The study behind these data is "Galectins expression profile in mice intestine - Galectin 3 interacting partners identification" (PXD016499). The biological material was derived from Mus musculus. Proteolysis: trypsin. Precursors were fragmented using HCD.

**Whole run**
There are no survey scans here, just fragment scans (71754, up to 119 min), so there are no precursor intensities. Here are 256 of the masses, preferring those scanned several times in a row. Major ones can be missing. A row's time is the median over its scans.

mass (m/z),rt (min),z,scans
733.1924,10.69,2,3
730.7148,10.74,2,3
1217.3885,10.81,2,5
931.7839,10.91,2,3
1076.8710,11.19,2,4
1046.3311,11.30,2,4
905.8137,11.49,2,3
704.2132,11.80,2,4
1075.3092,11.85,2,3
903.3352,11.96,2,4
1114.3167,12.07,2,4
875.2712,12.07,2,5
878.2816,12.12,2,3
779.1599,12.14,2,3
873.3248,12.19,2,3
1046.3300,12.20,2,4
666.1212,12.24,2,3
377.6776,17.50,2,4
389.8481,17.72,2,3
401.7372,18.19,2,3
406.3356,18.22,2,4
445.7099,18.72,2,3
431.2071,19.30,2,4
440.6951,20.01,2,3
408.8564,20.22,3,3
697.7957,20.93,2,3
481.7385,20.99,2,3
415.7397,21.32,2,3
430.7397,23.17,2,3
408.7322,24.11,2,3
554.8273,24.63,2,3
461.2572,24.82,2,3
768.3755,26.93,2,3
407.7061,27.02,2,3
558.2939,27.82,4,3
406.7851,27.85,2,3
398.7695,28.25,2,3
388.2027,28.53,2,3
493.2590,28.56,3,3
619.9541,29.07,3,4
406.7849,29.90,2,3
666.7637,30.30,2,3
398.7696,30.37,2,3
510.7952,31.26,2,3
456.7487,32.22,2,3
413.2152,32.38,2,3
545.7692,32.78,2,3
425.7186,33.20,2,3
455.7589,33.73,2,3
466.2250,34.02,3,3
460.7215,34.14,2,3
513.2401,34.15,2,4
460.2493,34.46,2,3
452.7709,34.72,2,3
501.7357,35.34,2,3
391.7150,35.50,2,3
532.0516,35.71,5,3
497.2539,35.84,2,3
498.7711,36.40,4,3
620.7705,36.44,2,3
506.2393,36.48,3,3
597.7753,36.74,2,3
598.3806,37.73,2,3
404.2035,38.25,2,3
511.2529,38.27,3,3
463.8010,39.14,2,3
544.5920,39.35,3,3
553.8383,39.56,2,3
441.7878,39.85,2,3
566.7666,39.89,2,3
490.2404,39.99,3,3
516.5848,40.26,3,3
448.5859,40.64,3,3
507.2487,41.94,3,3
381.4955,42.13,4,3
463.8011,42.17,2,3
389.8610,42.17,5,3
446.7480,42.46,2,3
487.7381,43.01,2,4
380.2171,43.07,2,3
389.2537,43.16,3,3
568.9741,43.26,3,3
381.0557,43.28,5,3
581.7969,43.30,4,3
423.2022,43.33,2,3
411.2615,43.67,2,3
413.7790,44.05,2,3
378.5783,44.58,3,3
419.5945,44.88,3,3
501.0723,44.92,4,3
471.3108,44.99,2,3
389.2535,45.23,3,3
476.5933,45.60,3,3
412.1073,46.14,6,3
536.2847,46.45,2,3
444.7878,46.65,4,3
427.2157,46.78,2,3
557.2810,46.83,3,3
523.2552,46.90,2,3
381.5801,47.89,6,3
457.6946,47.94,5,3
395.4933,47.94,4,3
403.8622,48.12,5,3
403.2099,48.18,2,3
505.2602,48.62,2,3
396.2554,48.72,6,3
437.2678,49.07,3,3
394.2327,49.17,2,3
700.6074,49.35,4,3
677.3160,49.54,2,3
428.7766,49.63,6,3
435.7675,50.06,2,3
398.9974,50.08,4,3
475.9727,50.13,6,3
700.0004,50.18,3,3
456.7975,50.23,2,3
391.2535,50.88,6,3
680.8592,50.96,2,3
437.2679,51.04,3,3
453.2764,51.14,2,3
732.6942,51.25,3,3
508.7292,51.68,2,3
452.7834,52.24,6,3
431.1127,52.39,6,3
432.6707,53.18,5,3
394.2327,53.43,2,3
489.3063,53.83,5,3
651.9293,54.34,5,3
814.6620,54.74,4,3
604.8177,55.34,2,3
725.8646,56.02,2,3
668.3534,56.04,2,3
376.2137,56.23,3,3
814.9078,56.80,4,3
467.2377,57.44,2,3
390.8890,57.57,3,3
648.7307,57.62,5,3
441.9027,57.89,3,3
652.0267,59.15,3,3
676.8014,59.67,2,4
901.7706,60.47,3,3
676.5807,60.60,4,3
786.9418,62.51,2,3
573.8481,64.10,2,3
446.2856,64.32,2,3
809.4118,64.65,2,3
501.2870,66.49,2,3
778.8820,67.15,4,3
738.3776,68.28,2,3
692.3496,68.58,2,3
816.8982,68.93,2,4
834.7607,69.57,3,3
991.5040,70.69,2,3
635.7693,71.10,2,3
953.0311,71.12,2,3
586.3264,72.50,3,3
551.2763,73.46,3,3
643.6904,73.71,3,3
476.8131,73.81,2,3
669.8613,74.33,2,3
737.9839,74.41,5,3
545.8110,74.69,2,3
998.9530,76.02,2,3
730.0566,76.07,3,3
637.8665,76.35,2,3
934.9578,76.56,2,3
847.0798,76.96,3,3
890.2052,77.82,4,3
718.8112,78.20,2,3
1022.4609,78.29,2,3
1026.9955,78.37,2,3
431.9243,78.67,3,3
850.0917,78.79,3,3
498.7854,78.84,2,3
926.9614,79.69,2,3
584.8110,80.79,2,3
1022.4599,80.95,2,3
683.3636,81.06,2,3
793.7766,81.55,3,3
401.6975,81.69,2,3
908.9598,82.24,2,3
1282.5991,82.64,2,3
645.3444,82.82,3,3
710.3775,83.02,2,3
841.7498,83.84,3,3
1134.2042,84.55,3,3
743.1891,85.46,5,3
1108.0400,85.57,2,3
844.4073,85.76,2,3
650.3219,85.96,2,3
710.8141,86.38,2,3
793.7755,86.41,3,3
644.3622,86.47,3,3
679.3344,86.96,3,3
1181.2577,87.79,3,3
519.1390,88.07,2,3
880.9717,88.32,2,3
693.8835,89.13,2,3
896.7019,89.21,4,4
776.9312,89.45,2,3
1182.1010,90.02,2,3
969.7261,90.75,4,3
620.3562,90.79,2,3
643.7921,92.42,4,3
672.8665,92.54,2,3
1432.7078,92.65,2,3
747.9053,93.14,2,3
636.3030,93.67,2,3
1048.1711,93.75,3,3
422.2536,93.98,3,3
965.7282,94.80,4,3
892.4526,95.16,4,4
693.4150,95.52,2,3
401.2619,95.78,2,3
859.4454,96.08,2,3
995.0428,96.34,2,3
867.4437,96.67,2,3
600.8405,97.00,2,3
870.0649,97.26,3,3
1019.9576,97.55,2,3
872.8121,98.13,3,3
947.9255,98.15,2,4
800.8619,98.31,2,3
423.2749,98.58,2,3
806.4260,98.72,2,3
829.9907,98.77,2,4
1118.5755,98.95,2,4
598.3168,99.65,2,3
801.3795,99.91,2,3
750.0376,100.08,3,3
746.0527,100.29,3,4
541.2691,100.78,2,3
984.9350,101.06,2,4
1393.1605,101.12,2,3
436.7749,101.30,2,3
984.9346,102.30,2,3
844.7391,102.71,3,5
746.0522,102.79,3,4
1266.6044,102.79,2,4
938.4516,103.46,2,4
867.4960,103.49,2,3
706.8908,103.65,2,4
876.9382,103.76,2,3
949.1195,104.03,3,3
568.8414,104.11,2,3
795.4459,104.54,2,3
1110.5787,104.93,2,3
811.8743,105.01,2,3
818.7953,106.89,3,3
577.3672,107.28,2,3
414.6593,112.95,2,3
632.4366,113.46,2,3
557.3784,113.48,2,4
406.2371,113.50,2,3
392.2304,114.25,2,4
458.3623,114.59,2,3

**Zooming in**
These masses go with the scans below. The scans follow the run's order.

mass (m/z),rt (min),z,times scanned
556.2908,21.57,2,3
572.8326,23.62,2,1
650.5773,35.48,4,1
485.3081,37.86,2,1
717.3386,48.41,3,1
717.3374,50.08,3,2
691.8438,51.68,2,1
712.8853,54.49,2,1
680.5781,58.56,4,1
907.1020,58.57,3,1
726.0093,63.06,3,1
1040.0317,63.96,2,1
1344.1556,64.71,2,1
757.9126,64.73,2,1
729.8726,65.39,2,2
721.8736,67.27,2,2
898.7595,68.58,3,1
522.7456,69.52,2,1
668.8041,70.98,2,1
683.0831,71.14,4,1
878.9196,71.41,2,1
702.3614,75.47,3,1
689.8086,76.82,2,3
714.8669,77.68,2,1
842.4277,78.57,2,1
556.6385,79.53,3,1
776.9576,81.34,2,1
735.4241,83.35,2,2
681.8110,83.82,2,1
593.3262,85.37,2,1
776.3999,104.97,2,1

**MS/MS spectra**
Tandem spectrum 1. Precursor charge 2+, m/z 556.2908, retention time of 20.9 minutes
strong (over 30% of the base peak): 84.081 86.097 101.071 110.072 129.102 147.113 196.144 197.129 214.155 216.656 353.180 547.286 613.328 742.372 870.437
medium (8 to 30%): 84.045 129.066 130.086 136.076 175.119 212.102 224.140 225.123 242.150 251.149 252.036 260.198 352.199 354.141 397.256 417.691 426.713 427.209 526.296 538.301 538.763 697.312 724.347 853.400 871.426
Top hit: QIQESEHIK, 99%
Interpreted peaks:
| m/z | ion |
|---|---|
| 214.155 | a_2 |
| 547.286 | precursor-H2O++ |
| 147.113 | y_1 |
| 129.102 | y_1-H2O |
| 110.072 | immonium H |
| 742.372 | y_6 |
| 86.097 | immonium L/I |
| 84.081 | immonium K-NH3 |
| 353.180 | b_3-NH3 |
| 101.071 | a_1 |
| 613.328 | y_5 |
| 870.437 | y_7 |
| 426.713 | y_7-H2O++ |
| 130.086 | y_1-NH3 |
| 417.691 | b_7-H2O++ |
| 397.256 | y_3 |
| 84.045 | immonium E-H2O |
| 260.198 | y_2 |
| 853.400 | y_7-NH3 |
| 427.209 | y_7-NH3++ |
| 242.150 | b_2 |
| 225.123 | b_2-NH3 |
| 224.140 | b_2-H2O |
| 354.141 | internal SEH |
| 697.312 | b_6-H2O |
| 526.296 | y_4 |
| 251.149 | internal HI |
| 352.199 | b_3-H2O |

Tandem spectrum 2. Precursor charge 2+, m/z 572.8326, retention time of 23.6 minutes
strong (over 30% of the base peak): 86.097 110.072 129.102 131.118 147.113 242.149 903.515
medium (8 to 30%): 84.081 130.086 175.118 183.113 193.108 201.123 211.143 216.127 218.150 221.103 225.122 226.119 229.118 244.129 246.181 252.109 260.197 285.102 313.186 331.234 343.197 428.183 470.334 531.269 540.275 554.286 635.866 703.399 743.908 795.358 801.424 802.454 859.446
Top hit: LQTVAEKEVK, 99%
Interpreted peaks:
| m/z | ion |
|---|---|
| 86.097 | immonium L/I |
| 129.102 | y_1-H2O |
| 242.149 | b_2 |
| 147.113 | y_1 |
| 903.515 | y_8 |
| 84.081 | immonium K-NH3 |
| 130.086 | y_1-NH3 |
| 703.399 | y_6 |
| 225.122 | b_2-NH3 |
| 246.181 | y_2 |
| 343.197 | b_3 |

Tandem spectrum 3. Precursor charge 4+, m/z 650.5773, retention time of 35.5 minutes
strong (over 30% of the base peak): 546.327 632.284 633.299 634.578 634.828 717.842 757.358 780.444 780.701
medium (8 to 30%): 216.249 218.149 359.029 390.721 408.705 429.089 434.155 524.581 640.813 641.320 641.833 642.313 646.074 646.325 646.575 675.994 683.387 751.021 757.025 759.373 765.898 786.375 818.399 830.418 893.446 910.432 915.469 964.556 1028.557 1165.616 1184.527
Top hit: TSNRPLM(ox)VIHHLDEC(cam)PHSQALK, 99%
Interpreted peaks:
| m/z | ion |
|---|---|
| 634.828 | precursor-CH4SO++++ M+1 |
| 634.578 | precursor-CH4SO++++ |
| 780.701 | b_20+++ |
| 717.842 | y_12++ |
| 757.358 | b_19+++ M+1 |
| 780.444 | y_7 |
| 546.327 | y_5 |
| 646.325 | precursor-NH3++++ |
| 786.375 | y_13++ |
| 1028.557 | b_9 |
| 765.898 | b_13++ |
| 646.575 | precursor-NH3++++ M+1 |
| 757.025 | b_19+++ |
| 1165.616 | b_10 |
| 830.418 | b_14++ |
| 408.705 | b_7++ |
| 910.432 | b_15++ |
| 915.469 | b_8 |
| 390.721 | y_7++ |
| 524.581 | y_13+++ |
| 818.399 | b_21+++ |
| 683.387 | y_6 |
| 646.074 | precursor-H2O++++ |
| 1184.527 | y_10 |
| 964.556 | b_9-CH4SO |

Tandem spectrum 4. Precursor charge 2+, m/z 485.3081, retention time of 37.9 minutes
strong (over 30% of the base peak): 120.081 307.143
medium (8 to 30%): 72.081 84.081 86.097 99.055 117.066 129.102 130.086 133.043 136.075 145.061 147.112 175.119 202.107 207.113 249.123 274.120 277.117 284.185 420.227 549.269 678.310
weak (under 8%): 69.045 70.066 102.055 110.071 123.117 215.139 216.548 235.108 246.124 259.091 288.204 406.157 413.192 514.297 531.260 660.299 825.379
Top hit: ITKLPELR, 90%
Interpreted peaks:
| m/z | ion |
|---|---|
| 86.097 | immonium L/I |
| 84.081 | immonium K-NH3 |
| 175.119 | y_1 |
| 70.066 | immonium P |
| 514.297 | y_4 |
| 288.204 | y_2 |
| 102.055 | immonium E |
| 215.139 | b_2 |

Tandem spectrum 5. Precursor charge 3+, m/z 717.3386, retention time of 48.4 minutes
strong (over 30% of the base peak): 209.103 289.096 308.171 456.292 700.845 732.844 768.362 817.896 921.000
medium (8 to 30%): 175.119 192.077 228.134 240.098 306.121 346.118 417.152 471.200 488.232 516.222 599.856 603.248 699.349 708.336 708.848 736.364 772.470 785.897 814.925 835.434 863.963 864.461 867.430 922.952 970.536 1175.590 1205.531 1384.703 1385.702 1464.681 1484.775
Top hit: AGC(cam)QVVAPSDMM(ox)DGRVEAIK, 50%; AGC(cam)QVVAPSDM(ox)MDGRVEAIK, 40%
Interpreted peaks, assuming the first:
| m/z | ion |
|---|---|
| 732.844 | y_13++ |
| 768.362 | y_14++ |
| 289.096 | b_3 |
| 817.896 | y_15++ |
| 700.845 | y_13-CH4SO++ |
| 970.536 | y_9-CH4SO |
| 867.430 | y_16++ |
| 736.364 | y_14-CH4SO++ |
| 516.222 | b_5 |
| 785.897 | y_15-CH4SO++ |
| 417.152 | b_4 |
| 772.470 | y_7 |
| 835.434 | y_16-CH4SO++ |
| 922.952 | y_17-NH3++ |
| 1464.681 | y_13 |
| 346.118 | internal GC(cam)Q |

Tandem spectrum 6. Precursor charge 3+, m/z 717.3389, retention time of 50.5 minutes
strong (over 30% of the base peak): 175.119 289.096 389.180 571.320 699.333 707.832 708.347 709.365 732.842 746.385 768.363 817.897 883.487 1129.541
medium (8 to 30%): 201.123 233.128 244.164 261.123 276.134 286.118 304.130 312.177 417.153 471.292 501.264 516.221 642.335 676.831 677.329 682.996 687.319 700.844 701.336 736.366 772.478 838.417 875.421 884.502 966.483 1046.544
Top hit: AGC(cam)QVVAPSDMM(ox)DGRVEAIK, 50%; AGC(cam)QVVAPSDM(ox)MDGRVEAIK, 40%
Interpreted peaks, assuming the first:
| m/z | ion |
|---|---|
| 732.842 | y_13++ |
| 768.363 | y_14++ |
| 289.096 | b_3 |
| 817.897 | y_15++ |
| 700.844 | y_13-CH4SO++ |
| 417.153 | b_4 |
| 736.366 | y_14-CH4SO++ |
| 772.478 | y_7 |
| 516.221 | b_5 |

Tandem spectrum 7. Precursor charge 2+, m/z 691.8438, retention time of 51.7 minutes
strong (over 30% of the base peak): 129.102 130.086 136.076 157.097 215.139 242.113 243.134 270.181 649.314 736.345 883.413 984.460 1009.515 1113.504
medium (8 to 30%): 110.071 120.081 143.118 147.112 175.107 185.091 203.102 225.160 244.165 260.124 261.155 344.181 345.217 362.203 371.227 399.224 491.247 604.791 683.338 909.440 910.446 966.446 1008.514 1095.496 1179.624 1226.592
Top hit: GVLETFSGTETNK, 99%
Interpreted peaks:
| m/z | ion |
|---|---|
| 129.102 | a_2 |
| 984.460 | y_9 |
| 736.345 | y_7 |
| 883.413 | y_8 |
| 243.134 | internal LE |
| 157.097 | b_2 |
| 270.181 | b_3 |
| 1113.504 | y_10 |
| 649.314 | y_6 |
| 130.086 | y_1-NH3 |
| 215.139 | internal LE-CO |
| 362.203 | y_3 |
| 147.112 | y_1 |
| 120.081 | immonium F |
| 1095.496 | y_10-H2O |
| 261.155 | y_2 |
| 344.181 | internal LET |
| 491.247 | y_4 |
| 371.227 | a_4 |
| 604.791 | y_11-H2O++ |
| 966.446 | y_9-H2O |
| 1226.592 | y_11 |
| 399.224 | b_4 |

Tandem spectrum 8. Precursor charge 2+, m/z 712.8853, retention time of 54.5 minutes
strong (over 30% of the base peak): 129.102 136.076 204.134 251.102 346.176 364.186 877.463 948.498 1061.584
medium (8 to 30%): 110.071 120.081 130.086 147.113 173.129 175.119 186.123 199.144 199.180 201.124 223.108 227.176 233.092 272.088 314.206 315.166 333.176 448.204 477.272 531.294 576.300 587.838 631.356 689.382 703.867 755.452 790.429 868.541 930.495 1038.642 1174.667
Top hit: YSILASTLKDEGK, 99%
Interpreted peaks:
| m/z | ion |
|---|---|
| 948.498 | y_9 |
| 346.176 | b_3-H2O |
| 877.463 | y_8 |
| 1061.584 | y_10 |
| 136.076 | immonium Y |
| 251.102 | b_2 |
| 364.186 | b_3 |
| 204.134 | y_2 |
| 129.102 | y_1-H2O |
| 223.108 | a_2 |
| 531.294 | y_10++ |
| 576.300 | y_5 |
| 587.838 | y_11++ |
| 448.204 | y_4 |
| 333.176 | y_3 |
| 790.429 | y_7 |
| 233.092 | b_2-H2O |
| 147.113 | y_1 |
| 186.123 | y_2-H2O |
| 199.180 | internal IL-CO |
| 315.166 | y_3-H2O |
| 173.129 | internal SI-CO |
| 631.356 | y_12++ |
| 689.382 | y_6 |
| 227.176 | internal IL |
| 201.124 | internal SI |
| 1174.667 | y_11 |
| 314.206 | internal SIL |
| 130.086 | y_1-NH3 |
| 477.272 | b_4 |
| 930.495 | y_9-H2O |

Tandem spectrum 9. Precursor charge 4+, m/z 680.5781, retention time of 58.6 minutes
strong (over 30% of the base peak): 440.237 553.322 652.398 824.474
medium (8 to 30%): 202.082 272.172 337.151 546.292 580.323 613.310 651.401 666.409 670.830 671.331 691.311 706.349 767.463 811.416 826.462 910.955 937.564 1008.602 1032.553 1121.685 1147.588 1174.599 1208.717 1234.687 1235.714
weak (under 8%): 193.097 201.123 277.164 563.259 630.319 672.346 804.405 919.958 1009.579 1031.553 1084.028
Top hit: AVSGGYSC(cam)VTM(ox)GGDH(ox)SLAIGTIIGHAR, 35%
Interpreted peaks:
| m/z | ion |
|---|---|
| 824.474 | y_8 |
| 553.322 | y_5 |
| 440.237 | y_4 |
| 1208.717 | y_12 |
| 1008.602 | y_10 |
| 937.564 | y_9 |
| 1121.685 | y_11 |
| 910.955 | y_18-H2O++ |
| 666.409 | y_6 |
| 767.463 | y_7 |
| 202.082 | internal SGG |
| 277.164 | y_5++ |
| 1084.028 | y_21-H2O++ |
| 919.958 | y_18++ |

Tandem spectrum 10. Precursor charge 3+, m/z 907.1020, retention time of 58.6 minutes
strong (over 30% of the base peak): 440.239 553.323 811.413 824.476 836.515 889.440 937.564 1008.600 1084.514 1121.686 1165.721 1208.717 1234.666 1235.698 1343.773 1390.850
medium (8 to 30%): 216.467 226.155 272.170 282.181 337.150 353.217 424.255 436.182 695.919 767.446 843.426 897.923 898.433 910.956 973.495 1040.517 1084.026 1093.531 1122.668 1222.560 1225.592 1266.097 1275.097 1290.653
Top hit: AVSGGYSC(cam)VTM(diox)GGDHSLAIGTIIGHAR, 35%
Interpreted peaks:
| m/z | ion |
|---|---|
| 824.476 | y_8 |
| 1208.717 | y_12 |
| 937.564 | y_9 |
| 1008.600 | y_10 |
| 440.239 | y_4 |
| 1121.686 | y_11 |
| 553.323 | y_5 |
| 1084.514 | y_21-NH3++ |
| 1266.097 | y_25-H2O++ |
| 1084.026 | y_21-H2O++ |
| 1275.097 | y_25++ |
| 1040.517 | y_20-H2O++ |
| 910.956 | y_18-H2O++ |

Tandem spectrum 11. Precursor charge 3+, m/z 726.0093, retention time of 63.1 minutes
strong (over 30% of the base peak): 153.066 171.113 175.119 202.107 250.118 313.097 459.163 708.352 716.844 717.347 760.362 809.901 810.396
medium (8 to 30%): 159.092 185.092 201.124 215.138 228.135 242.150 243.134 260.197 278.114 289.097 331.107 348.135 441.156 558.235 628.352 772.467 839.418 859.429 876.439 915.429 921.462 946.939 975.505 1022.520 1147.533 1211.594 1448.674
Top hit: (ac)-AGC(cam)QVVAPSDMMDGRVEAIK, 30%
Interpreted peaks:
| m/z | ion |
|---|---|
| 760.362 | y_14++ |
| 810.396 | y_15++ M+1 |
| 809.901 | y_15++ |
| 153.066 | b_2-H2O |
| 313.097 | b_3-H2O |
| 459.163 | b_4 |
| 859.429 | y_16++ |
| 1448.674 | y_13 |
| 558.235 | b_5 |
| 331.107 | b_3 |
| 260.197 | y_2 |
| 772.467 | y_7 |
| 441.156 | b_4-H2O |

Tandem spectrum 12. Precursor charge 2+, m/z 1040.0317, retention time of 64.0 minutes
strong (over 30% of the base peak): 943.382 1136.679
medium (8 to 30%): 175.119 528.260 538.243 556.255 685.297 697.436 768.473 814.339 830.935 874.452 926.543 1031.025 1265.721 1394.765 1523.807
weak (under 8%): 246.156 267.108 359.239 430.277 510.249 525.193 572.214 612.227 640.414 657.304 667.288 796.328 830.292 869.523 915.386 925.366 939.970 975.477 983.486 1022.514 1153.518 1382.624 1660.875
Top hit: ISMSHEEEPLGTAGPLALAR, 99%
Interpreted peaks:
| m/z | ion |
|---|---|
| 1136.679 | y_12 |
| 943.382 | b_8 |
| 1394.765 | y_14 |
| 1265.721 | y_13 |
| 685.297 | b_6 |
| 1523.807 | y_15 |
| 1031.025 | precursor-H2O++ |
| 814.339 | b_7 |
| 926.543 | y_10 |
| 830.935 | y_16++ |
| 697.436 | y_7 |
| 528.260 | a_5 |
| 556.255 | b_5 |
| 768.473 | y_8 |
| 175.119 | y_1 |
| 874.452 | y_17++ |
| 538.243 | b_5-H2O |
| 869.523 | y_9 |
| 925.366 | b_8-H2O |
| 983.486 | y_19++ |
| 1153.518 | b_10 |
| 640.414 | y_6 |
| 359.239 | y_3 |
| 657.304 | a_6 |
| 915.386 | a_8 |
| 430.277 | y_4 |
| 246.156 | y_2 |
| 525.193 | internal HEEE |
| 939.970 | y_18++ |
| 1660.875 | y_16 |
| 267.108 | internal HE |
| 1382.624 | b_13 |
| 667.288 | b_6-H2O |
| 796.328 | b_7-H2O |

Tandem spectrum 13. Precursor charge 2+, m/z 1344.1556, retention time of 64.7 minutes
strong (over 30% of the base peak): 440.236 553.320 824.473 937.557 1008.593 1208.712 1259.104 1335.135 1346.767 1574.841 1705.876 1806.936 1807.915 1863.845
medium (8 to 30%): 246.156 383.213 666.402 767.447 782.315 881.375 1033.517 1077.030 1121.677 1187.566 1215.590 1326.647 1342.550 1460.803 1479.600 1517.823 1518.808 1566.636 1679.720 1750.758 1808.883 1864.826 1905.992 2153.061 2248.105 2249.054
Top hit: AVSGGYSC(cam)VTMGGDHSLAIGTIIGHAR, 99%
Interpreted peaks:
| m/z | ion |
|---|---|
| 824.473 | y_8 |
| 1574.841 | y_16 |
| 1335.135 | precursor-H2O++ |
| 1806.936 | y_18 |
| 1008.593 | y_10 |
| 440.236 | y_4 |
| 937.557 | y_9 |
| 1208.712 | y_12 |
| 1259.104 | y_25++ |
| 1705.876 | y_17 |
| 1863.845 | b_19 |
| 553.320 | y_5 |
| 1077.030 | y_21++ |
| 1121.677 | y_11 |
| 1517.823 | y_15 |
| 1750.758 | b_18 |
| 246.156 | y_2 |
| 1479.600 | b_15 |
| 1215.590 | y_24++ |
| 1679.720 | b_17 |
| 1905.992 | y_19 |
| 666.402 | y_6 |
| 383.213 | y_3 |
| 1566.636 | b_16 |
| 1342.550 | b_14 |
| 1033.517 | y_20++ |
| 782.315 | b_8 |
| 1460.803 | y_14 |
| 2248.105 | b_23 |
| 881.375 | b_9 |
| 2153.061 | y_21 |
| 767.447 | y_7 |

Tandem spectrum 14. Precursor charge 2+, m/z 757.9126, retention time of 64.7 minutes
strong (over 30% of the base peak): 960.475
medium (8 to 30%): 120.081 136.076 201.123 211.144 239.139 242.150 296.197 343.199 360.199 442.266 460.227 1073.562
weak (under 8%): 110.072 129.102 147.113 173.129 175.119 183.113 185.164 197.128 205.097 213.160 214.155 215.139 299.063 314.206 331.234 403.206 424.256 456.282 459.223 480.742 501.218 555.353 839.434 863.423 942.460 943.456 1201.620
Top hit: VTLQIPTSSLDANR, 99%
Interpreted peaks:
| m/z | ion |
|---|---|
| 960.475 | y_9 |
| 242.150 | internal LQ |
| 442.266 | b_4 |
| 201.123 | b_2 |
| 296.197 | b_3-H2O |
| 343.199 | internal TLQ |
| 1073.562 | y_10 |
| 360.199 | y_3 |
| 211.144 | internal IP |
| 175.119 | y_1 |
| 173.129 | a_2 |
| 555.353 | b_5 |
| 183.113 | b_2-H2O |
| 480.742 | y_9++ |
| 424.256 | b_4-H2O |
| 214.155 | internal LQ-CO |
| 456.282 | internal TLQI |
| 1201.620 | y_11 |
| 215.139 | internal TL |
| 863.423 | y_8 |
| 943.456 | y_9-NH3 |
| 314.206 | b_3 |
| 197.128 | internal TL-H2O |
| 942.460 | y_9-H2O |

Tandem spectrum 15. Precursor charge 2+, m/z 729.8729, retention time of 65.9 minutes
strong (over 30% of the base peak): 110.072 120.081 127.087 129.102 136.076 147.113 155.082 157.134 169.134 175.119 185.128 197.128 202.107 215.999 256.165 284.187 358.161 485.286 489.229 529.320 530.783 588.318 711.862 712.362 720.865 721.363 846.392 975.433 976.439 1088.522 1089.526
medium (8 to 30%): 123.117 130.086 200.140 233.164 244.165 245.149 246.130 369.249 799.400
Top hit: (+26)-QLDM(ox)ILDEQRR, 25%
Interpreted peaks:
| m/z | ion |
|---|---|
| 721.363 | precursor-NH3++ |
| 175.119 | y_1 |
| 155.082 | b_1 |
| 720.865 | precursor-H2O++ |
| 588.318 | y_4 |
| 127.087 | a_1 |
| 358.161 | internal LDE |
| 799.400 | y_6-NH3 |

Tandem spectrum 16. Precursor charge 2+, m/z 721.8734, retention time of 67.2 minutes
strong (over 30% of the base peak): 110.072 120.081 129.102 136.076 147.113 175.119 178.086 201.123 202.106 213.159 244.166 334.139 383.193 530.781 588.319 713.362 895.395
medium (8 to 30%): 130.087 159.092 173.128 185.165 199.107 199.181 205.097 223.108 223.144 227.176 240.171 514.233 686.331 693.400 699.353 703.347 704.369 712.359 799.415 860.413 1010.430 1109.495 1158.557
Top hit: (+26)-QLDMILDEQRR, 90%
Interpreted peaks:
| m/z | ion |
|---|---|
| 530.781 | y_8++ |
| 175.119 | y_1 |
| 713.362 | precursor-NH3++ |
| 383.193 | b_3 |
| 588.319 | y_4 |
| 240.171 | a_2 |
| 514.233 | b_4 |
| 703.347 | y_5 |
| 1158.557 | y_9-NH3 |

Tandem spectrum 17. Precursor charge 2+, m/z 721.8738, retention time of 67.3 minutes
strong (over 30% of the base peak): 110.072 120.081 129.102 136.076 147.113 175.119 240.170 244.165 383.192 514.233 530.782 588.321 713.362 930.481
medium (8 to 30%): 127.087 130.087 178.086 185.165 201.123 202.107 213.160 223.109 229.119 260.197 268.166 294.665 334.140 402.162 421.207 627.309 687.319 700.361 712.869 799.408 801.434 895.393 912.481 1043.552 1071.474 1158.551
Same precursor as scan 16 and at about the same time. Recurring here: scan 16's b_3, b_4, y_1, y_4 and y_8++.
Top hit: (+26)-QLDMILDEQRR, 90%
Interpreted peaks:
| m/z | ion |
|---|---|
| 530.782 | y_8++ |
| 175.119 | y_1 |
| 713.362 | precursor-NH3++ |
| 588.321 | y_4 |
| 240.170 | a_2 |
| 383.192 | b_3 |
| 514.233 | b_4 |
| 799.408 | y_6-NH3 |
| 712.869 | precursor-H2O++ |
| 1158.551 | y_9-NH3 |
| 268.166 | b_2 |
| 127.087 | a_1 |

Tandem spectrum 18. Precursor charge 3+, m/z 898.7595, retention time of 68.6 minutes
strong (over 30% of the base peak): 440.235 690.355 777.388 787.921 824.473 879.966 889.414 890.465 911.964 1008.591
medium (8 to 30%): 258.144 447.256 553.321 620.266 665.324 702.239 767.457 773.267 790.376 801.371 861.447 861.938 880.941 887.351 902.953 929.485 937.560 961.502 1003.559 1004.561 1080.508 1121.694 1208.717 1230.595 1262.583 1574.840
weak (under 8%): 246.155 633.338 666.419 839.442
Relative to scan 13, the neutral mass is about 6.96 Da heavier. The peaks in common include scan 13's y_5, y_7, y_8, y_9, y_10, y_11, y_12 and y_16. Shifted by that mass, divided by the ion's charge: scan 13's y_21++ to 1080.508, y_25++ to 1262.583.
Top hit: AVSGGYSC(triox)VTM(ox)GGDHSLAIGTIIGHAR, 85%
Interpreted peaks:
| m/z | ion |
|---|---|
| 911.964 | y_18++ |
| 824.473 | y_8 |
| 879.966 | y_18-CH4SO++ |
| 787.921 | y_16++ |
| 1008.591 | y_10 |
| 440.235 | y_4 |
| 937.560 | y_9 |
| 553.321 | y_5 |
| 861.447 | y_17++ |
| 1262.583 | y_25++ |
| 961.502 | y_19++ |
| 1208.717 | y_12 |
| 902.953 | y_18-H2O++ |
| 1080.508 | y_21++ |
| 767.457 | y_7 |
| 1121.694 | y_11 |
| 1574.840 | y_16 |
| 258.144 | b_3 |
| 773.267 | b_8 |
| 246.155 | y_2 |

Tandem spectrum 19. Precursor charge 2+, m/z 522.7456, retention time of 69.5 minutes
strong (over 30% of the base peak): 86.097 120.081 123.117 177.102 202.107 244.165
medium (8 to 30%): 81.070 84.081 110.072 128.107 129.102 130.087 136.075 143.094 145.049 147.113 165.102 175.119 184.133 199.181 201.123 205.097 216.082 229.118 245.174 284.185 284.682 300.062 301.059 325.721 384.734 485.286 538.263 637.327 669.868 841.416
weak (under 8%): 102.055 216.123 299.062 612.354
Top hit: DLAEFYMR, 90%
Interpreted peaks:
| m/z | ion |
|---|---|
| 120.081 | immonium F |
| 86.097 | immonium L/I |
| 201.123 | a_2 |
| 175.119 | y_1 |
| 136.075 | immonium Y |
| 229.118 | b_2 |
| 102.055 | immonium E |

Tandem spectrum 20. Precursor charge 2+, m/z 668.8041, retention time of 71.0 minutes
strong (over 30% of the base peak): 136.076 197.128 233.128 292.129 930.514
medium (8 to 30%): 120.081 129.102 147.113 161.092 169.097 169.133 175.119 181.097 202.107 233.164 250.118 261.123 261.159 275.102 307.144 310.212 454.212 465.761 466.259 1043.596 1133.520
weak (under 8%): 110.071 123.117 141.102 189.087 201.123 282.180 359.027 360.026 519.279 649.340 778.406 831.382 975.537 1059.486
Top hit: NYDIQYFSMR, 90%
Interpreted peaks:
| m/z | ion |
|---|---|
| 136.076 | immonium Y |
| 120.081 | immonium F |
| 175.119 | y_1 |
| 250.118 | a_2 |
| 831.382 | y_6 |
| 1059.486 | y_8 |

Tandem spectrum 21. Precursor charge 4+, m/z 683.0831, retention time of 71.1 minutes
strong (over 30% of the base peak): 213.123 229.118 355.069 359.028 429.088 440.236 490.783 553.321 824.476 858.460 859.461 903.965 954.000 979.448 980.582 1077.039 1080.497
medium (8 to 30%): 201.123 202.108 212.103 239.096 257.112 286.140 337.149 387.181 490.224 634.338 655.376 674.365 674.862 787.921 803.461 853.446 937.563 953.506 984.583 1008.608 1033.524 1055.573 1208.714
Against scan 13, the neutral mass is about 42.01 Da heavier. Recurring here: that scan's y_4, y_5, y_8, y_9, y_10, y_12, y_20++ and y_21++.
Top hit: (ac)-AVSGGYSC(cam)VTMGGDHSLAIGTIIGHAR, 60%
Interpreted peaks:
| m/z | ion |
|---|---|
| 824.476 | y_8 |
| 903.965 | y_18++ |
| 553.321 | y_5 |
| 440.236 | y_4 |
| 1077.039 | y_21++ |
| 954.000 | y_19++ M+1 |
| 213.123 | b_2 |
| 1033.524 | y_20++ |
| 1008.608 | y_10 |
| 853.446 | y_17++ |
| 937.563 | y_9 |
| 953.506 | y_19++ |
| 787.921 | y_16++ |
| 1208.714 | y_12 |

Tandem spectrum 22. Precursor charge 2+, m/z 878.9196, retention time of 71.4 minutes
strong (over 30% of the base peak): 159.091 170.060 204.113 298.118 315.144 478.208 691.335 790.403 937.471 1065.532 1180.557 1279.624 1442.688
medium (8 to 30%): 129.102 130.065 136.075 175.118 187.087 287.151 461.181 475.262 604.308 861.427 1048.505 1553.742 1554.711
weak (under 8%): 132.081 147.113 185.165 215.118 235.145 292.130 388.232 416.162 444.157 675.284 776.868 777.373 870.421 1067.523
Top hit: WQYVDQFVSESGGVR, 99%
Interpreted peaks:
| m/z | ion |
|---|---|
| 1442.688 | y_13 |
| 159.091 | immonium W |
| 315.144 | b_2 |
| 1180.557 | y_11 |
| 691.335 | y_7 |
| 298.118 | b_2-NH3 |
| 937.471 | y_9 |
| 1279.624 | y_12 |
| 790.403 | y_8 |
| 478.208 | b_3 |
| 1065.532 | y_10 |
| 475.262 | y_5 |
| 175.118 | y_1 |
| 136.075 | immonium Y |
| 604.308 | y_6 |
| 287.151 | a_2 |
| 461.181 | b_3-NH3 |
| 777.373 | y_14-H2O++ M+1 |
| 776.868 | y_14-H2O++ |
| 388.232 | y_4 |
| 292.130 | internal QY |

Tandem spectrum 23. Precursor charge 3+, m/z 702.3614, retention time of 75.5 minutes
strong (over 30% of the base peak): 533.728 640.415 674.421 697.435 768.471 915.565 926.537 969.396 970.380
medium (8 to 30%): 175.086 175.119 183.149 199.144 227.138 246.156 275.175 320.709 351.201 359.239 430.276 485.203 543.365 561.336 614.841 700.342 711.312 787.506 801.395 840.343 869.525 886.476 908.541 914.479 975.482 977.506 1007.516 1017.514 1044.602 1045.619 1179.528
Relative to scan 12, this peptide measures about 26.01 Da heavier. Recurring here: that scan's y_2, y_3, y_4, y_6, y_7, y_8, y_9 and y_10. Moved by the same mass: scan 12's b_6 to 711.312, b_8 to 969.396, b_10 to 1179.528.
Top hit: (+26)-ISMSHEEEPLGTAGPLALAR, 85%
Interpreted peaks:
| m/z | ion |
|---|---|
| 697.435 | y_7 |
| 969.396 | b_8 |
| 533.728 | b_9++ |
| 926.537 | y_10 |
| 640.415 | y_6 |
| 768.471 | y_8 |
| 175.119 | y_1 |
| 485.203 | b_8++ |
| 430.276 | y_4 |
| 227.138 | b_2 |
| 199.144 | a_2 |
| 711.312 | b_6 |
| 320.709 | y_6++ |
| 359.239 | y_3 |
| 869.525 | y_9 |
| 246.156 | y_2 |
| 1179.528 | b_10 |
| 543.365 | y_5 |

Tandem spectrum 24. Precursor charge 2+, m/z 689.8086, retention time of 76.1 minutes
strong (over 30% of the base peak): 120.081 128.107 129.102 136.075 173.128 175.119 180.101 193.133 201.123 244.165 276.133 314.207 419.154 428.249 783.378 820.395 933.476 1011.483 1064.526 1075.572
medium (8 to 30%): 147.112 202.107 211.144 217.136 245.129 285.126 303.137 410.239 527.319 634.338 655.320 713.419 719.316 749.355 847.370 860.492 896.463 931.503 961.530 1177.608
Top hit: (+26)-NYDIQYFSM(ox)R, 40%
Interpreted peaks:
| m/z | ion |
|---|---|
| 136.075 | immonium Y |
| 419.154 | b_3 |
| 276.133 | a_2 |
| 120.081 | immonium F |
| 175.119 | y_1 |
| 783.378 | y_6-CH4SO |
| 1011.483 | y_8-CH4SO |
| 847.370 | y_6 |
| 719.316 | y_5 |
| 655.320 | y_5-CH4SO |
| 896.463 | y_7-CH4SO |

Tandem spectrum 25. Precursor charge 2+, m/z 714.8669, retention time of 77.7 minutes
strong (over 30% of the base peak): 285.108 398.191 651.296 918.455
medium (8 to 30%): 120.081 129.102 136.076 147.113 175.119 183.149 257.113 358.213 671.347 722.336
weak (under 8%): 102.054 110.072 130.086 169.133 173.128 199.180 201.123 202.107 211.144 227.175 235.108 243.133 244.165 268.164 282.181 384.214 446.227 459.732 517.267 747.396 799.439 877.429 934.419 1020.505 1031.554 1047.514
Top hit: (+26)-EEIIPVAPEYDK, 90%
Interpreted peaks:
| m/z | ion |
|---|---|
| 285.108 | b_2 |
| 918.455 | y_8 |
| 398.191 | b_3 |
| 651.296 | y_5 |
| 257.113 | a_2 |
| 136.076 | immonium Y |
| 129.102 | y_1-H2O |
| 722.336 | y_6 |
| 147.113 | y_1 |
| 183.149 | internal IP-CO |
| 211.144 | internal IP |
| 199.180 | internal II-CO |
| 268.164 | internal PVA |
| 102.054 | immonium E |
| 130.086 | y_1-NH3 |
| 227.175 | internal II |
| 243.133 | internal EI |
| 459.732 | y_8++ |

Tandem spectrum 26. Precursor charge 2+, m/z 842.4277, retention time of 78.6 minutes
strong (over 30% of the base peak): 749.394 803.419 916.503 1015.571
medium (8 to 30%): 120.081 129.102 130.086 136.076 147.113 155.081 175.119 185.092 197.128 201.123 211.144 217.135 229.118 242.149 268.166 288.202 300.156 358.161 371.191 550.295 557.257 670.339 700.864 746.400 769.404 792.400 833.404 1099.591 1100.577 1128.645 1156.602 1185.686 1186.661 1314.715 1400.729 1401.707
Top hit: DAPPFGPPIPNGTTFR, 90%
Interpreted peaks:
| m/z | ion |
|---|---|
| 749.394 | y_14++ |
| 792.400 | y_7 |
| 1099.591 | y_10 |
| 175.119 | y_1 |
| 120.081 | immonium F |
| 1156.602 | y_11 |
| 1400.729 | y_13 |
| 550.295 | y_10++ |
| 700.864 | y_13++ |

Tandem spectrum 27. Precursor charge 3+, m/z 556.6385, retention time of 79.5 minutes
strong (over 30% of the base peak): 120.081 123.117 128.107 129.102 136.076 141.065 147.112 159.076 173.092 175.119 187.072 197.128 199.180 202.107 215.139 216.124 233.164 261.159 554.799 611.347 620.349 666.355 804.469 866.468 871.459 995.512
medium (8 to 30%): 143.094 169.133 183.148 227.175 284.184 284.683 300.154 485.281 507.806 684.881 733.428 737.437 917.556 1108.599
Top hit: GELFLLEESSIFRK, 99%
Interpreted peaks:
| m/z | ion |
|---|---|
| 120.081 | immonium F |
| 187.072 | b_2 |
| 995.512 | y_8 |
| 159.076 | a_2 |
| 129.102 | y_1-H2O |
| 147.112 | y_1 |
| 866.468 | y_7 |
| 554.799 | y_9++ |
| 611.347 | y_10++ |
| 1108.599 | y_9 |
| 684.881 | y_11++ |
| 737.437 | y_6 |
| 300.154 | b_3 |

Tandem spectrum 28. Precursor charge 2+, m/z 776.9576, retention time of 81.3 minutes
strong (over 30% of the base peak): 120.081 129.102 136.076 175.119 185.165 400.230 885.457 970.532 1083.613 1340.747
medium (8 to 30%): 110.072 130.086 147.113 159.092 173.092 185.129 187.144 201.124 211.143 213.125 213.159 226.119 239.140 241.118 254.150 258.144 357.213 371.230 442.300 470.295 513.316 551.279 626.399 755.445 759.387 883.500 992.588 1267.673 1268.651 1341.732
Top hit: VLSGLLSQELLPGAR, 99%
Interpreted peaks:
| m/z | ion |
|---|---|
| 400.230 | y_4 |
| 970.532 | y_9 |
| 1083.613 | y_10 |
| 185.165 | a_2 |
| 175.119 | y_1 |
| 1340.747 | y_13 |
| 513.316 | y_5 |
| 258.144 | internal LSG |
| 755.445 | y_7 |
| 883.500 | y_8 |
| 626.399 | y_6 |
| 213.159 | b_2 |
| 470.295 | b_5 |
| 357.213 | b_4 |
| 371.230 | internal LSGL |
| 442.300 | a_5 |
| 226.119 | internal PGA |
| 201.124 | internal LS |
| 211.143 | internal LP |

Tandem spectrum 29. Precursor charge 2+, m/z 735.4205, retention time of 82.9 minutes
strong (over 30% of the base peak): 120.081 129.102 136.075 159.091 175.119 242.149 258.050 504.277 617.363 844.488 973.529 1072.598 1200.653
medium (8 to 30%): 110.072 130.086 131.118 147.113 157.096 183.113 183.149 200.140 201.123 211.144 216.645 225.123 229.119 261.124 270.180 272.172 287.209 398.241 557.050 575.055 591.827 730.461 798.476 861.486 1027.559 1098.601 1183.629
Top hit: GVLQVENILSLER, 99%
Interpreted peaks:
| m/z | ion |
|---|---|
| 973.529 | y_8 |
| 1072.598 | y_9 |
| 242.149 | internal LQ |
| 129.102 | a_2 |
| 617.363 | y_5 |
| 504.277 | y_4 |
| 844.488 | y_7 |
| 175.119 | y_1 |
| 1200.653 | y_10 |
| 270.180 | b_3 |
| 201.123 | internal LS |
| 157.096 | b_2 |
| 591.827 | y_10-H2O++ |
| 183.113 | internal LS-H2O |
| 1183.629 | y_10-NH3 |
| 398.241 | b_4 |
| 229.119 | internal VE |

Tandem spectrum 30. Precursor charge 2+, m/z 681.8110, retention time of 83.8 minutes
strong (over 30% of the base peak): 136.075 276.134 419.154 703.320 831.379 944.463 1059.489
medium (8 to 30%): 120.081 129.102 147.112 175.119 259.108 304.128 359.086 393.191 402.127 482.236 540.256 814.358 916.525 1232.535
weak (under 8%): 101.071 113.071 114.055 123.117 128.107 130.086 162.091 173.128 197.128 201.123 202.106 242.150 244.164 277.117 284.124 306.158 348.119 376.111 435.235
Compared with scan 20, this peptide measures about 26.01 Da heavier. Shared peaks include scan 20's y_1, y_6 and y_8.
Top hit: (+26)-NYDIQYFSMR, 80%
Interpreted peaks:
| m/z | ion |
|---|---|
| 136.075 | immonium Y |
| 276.134 | a_2 |
| 419.154 | b_3 |
| 831.379 | y_6 |
| 1059.489 | y_8 |
| 944.463 | y_7 |
| 703.320 | y_5 |
| 120.081 | immonium F |
| 175.119 | y_1 |
| 540.256 | y_4 |
| 402.127 | b_3-NH3 |
| 304.128 | b_2 |
| 393.191 | y_3 |
| 814.358 | y_6-NH3 |
| 113.071 | a_1 |
| 242.150 | internal IQ |
| 101.071 | immonium Q |
| 306.158 | y_2 |

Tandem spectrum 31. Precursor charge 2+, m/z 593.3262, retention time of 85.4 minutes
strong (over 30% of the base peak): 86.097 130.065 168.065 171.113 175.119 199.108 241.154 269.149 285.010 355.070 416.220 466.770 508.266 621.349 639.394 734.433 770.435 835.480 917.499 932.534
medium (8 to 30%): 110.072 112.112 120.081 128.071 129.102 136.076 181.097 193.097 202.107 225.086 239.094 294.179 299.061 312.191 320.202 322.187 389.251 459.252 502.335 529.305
Top hit: (+26)-LEFMHILTR, 85%
Interpreted peaks:
| m/z | ion |
|---|---|
| 269.149 | b_2 |
| 241.154 | a_2 |
| 86.097 | immonium L/I |
| 175.119 | y_1 |
| 639.394 | y_5 |
| 917.499 | y_7 |
| 416.220 | b_3 |
| 770.435 | y_6 |
| 502.335 | y_4 |
| 120.081 | immonium F |
| 389.251 | y_3 |
| 459.252 | y_7++ |
| 110.072 | immonium H |
| 320.202 | y_5++ |
| 112.112 | a_1 |

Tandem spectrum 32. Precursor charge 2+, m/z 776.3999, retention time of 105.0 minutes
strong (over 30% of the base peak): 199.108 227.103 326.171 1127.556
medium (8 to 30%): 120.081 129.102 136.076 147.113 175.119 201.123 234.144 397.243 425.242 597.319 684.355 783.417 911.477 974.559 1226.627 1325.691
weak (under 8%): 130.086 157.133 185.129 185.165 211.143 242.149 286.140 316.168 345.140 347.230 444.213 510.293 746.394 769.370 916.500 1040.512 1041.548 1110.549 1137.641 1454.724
Top hit: PEVVSEQVSSYLSK, 99%
Interpreted peaks:
| m/z | ion |
|---|---|
| 227.103 | b_2 |
| 326.171 | b_3 |
| 1127.556 | y_10 |
| 199.108 | a_2 |
| 1226.627 | y_11 |
| 684.355 | y_6 |
| 234.144 | y_2 |
| 425.242 | b_4 |
| 1325.691 | y_12 |
| 136.076 | immonium Y |
| 129.102 | y_1-H2O |
| 783.417 | y_7 |
| 397.243 | a_4 |
| 147.113 | y_1 |
| 911.477 | y_8 |
| 597.319 | y_5 |
| 201.123 | internal LS |
| 347.230 | y_3 |
| 510.293 | y_4 |
| 1454.724 | y_13 |
| 1040.512 | y_9 |
| 130.086 | y_1-NH3 |
| 345.140 | internal SEQ |
| 769.370 | b_7 |

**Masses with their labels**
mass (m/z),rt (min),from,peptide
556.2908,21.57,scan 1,QIQESEHIK
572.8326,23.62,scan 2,LQTVAEKEVK
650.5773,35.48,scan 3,TSNRPLM(ox)VIHHLDEC(cam)PHSQALK
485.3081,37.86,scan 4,ITKLPELR
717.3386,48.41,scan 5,AGC(cam)QVVAPSDMM(ox)DGRVEAIK (site uncertain)
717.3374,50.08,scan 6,AGC(cam)QVVAPSDMM(ox)DGRVEAIK (site uncertain)
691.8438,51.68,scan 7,GVLETFSGTETNK
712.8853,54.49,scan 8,YSILASTLKDEGK
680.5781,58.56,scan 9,AVSGGYSC(cam)VTM(ox)GGDH(ox)SLAIGTIIGHAR (only a guess)
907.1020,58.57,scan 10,AVSGGYSC(cam)VTM(diox)GGDHSLAIGTIIGHAR (only a guess)
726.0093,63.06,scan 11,(ac)-AGC(cam)QVVAPSDMMDGRVEAIK (only a guess)
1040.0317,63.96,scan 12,ISMSHEEEPLGTAGPLALAR
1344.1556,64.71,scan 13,AVSGGYSC(cam)VTMGGDHSLAIGTIIGHAR
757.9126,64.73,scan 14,VTLQIPTSSLDANR
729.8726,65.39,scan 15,(+26)-QLDM(ox)ILDEQRR (only a guess)
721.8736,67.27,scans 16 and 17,(+26)-QLDMILDEQRR
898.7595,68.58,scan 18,AVSGGYSC(triox)VTM(ox)GGDHSLAIGTIIGHAR
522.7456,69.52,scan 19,DLAEFYMR
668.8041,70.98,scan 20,NYDIQYFSMR
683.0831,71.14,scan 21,(ac)-AVSGGYSC(cam)VTMGGDHSLAIGTIIGHAR (uncertain)
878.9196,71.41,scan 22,WQYVDQFVSESGGVR
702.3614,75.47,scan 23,(+26)-ISMSHEEEPLGTAGPLALAR
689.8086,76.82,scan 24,(+26)-NYDIQYFSM(ox)R (only a guess)
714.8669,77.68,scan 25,(+26)-EEIIPVAPEYDK
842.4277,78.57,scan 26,DAPPFGPPIPNGTTFR
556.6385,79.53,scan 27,GELFLLEESSIFRK
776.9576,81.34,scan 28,VLSGLLSQELLPGAR
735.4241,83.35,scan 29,GVLQVENILSLER
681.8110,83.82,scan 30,(+26)-NYDIQYFSMR (uncertain)
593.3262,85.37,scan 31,(+26)-LEFMHILTR
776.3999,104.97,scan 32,PEVVSEQVSSYLSK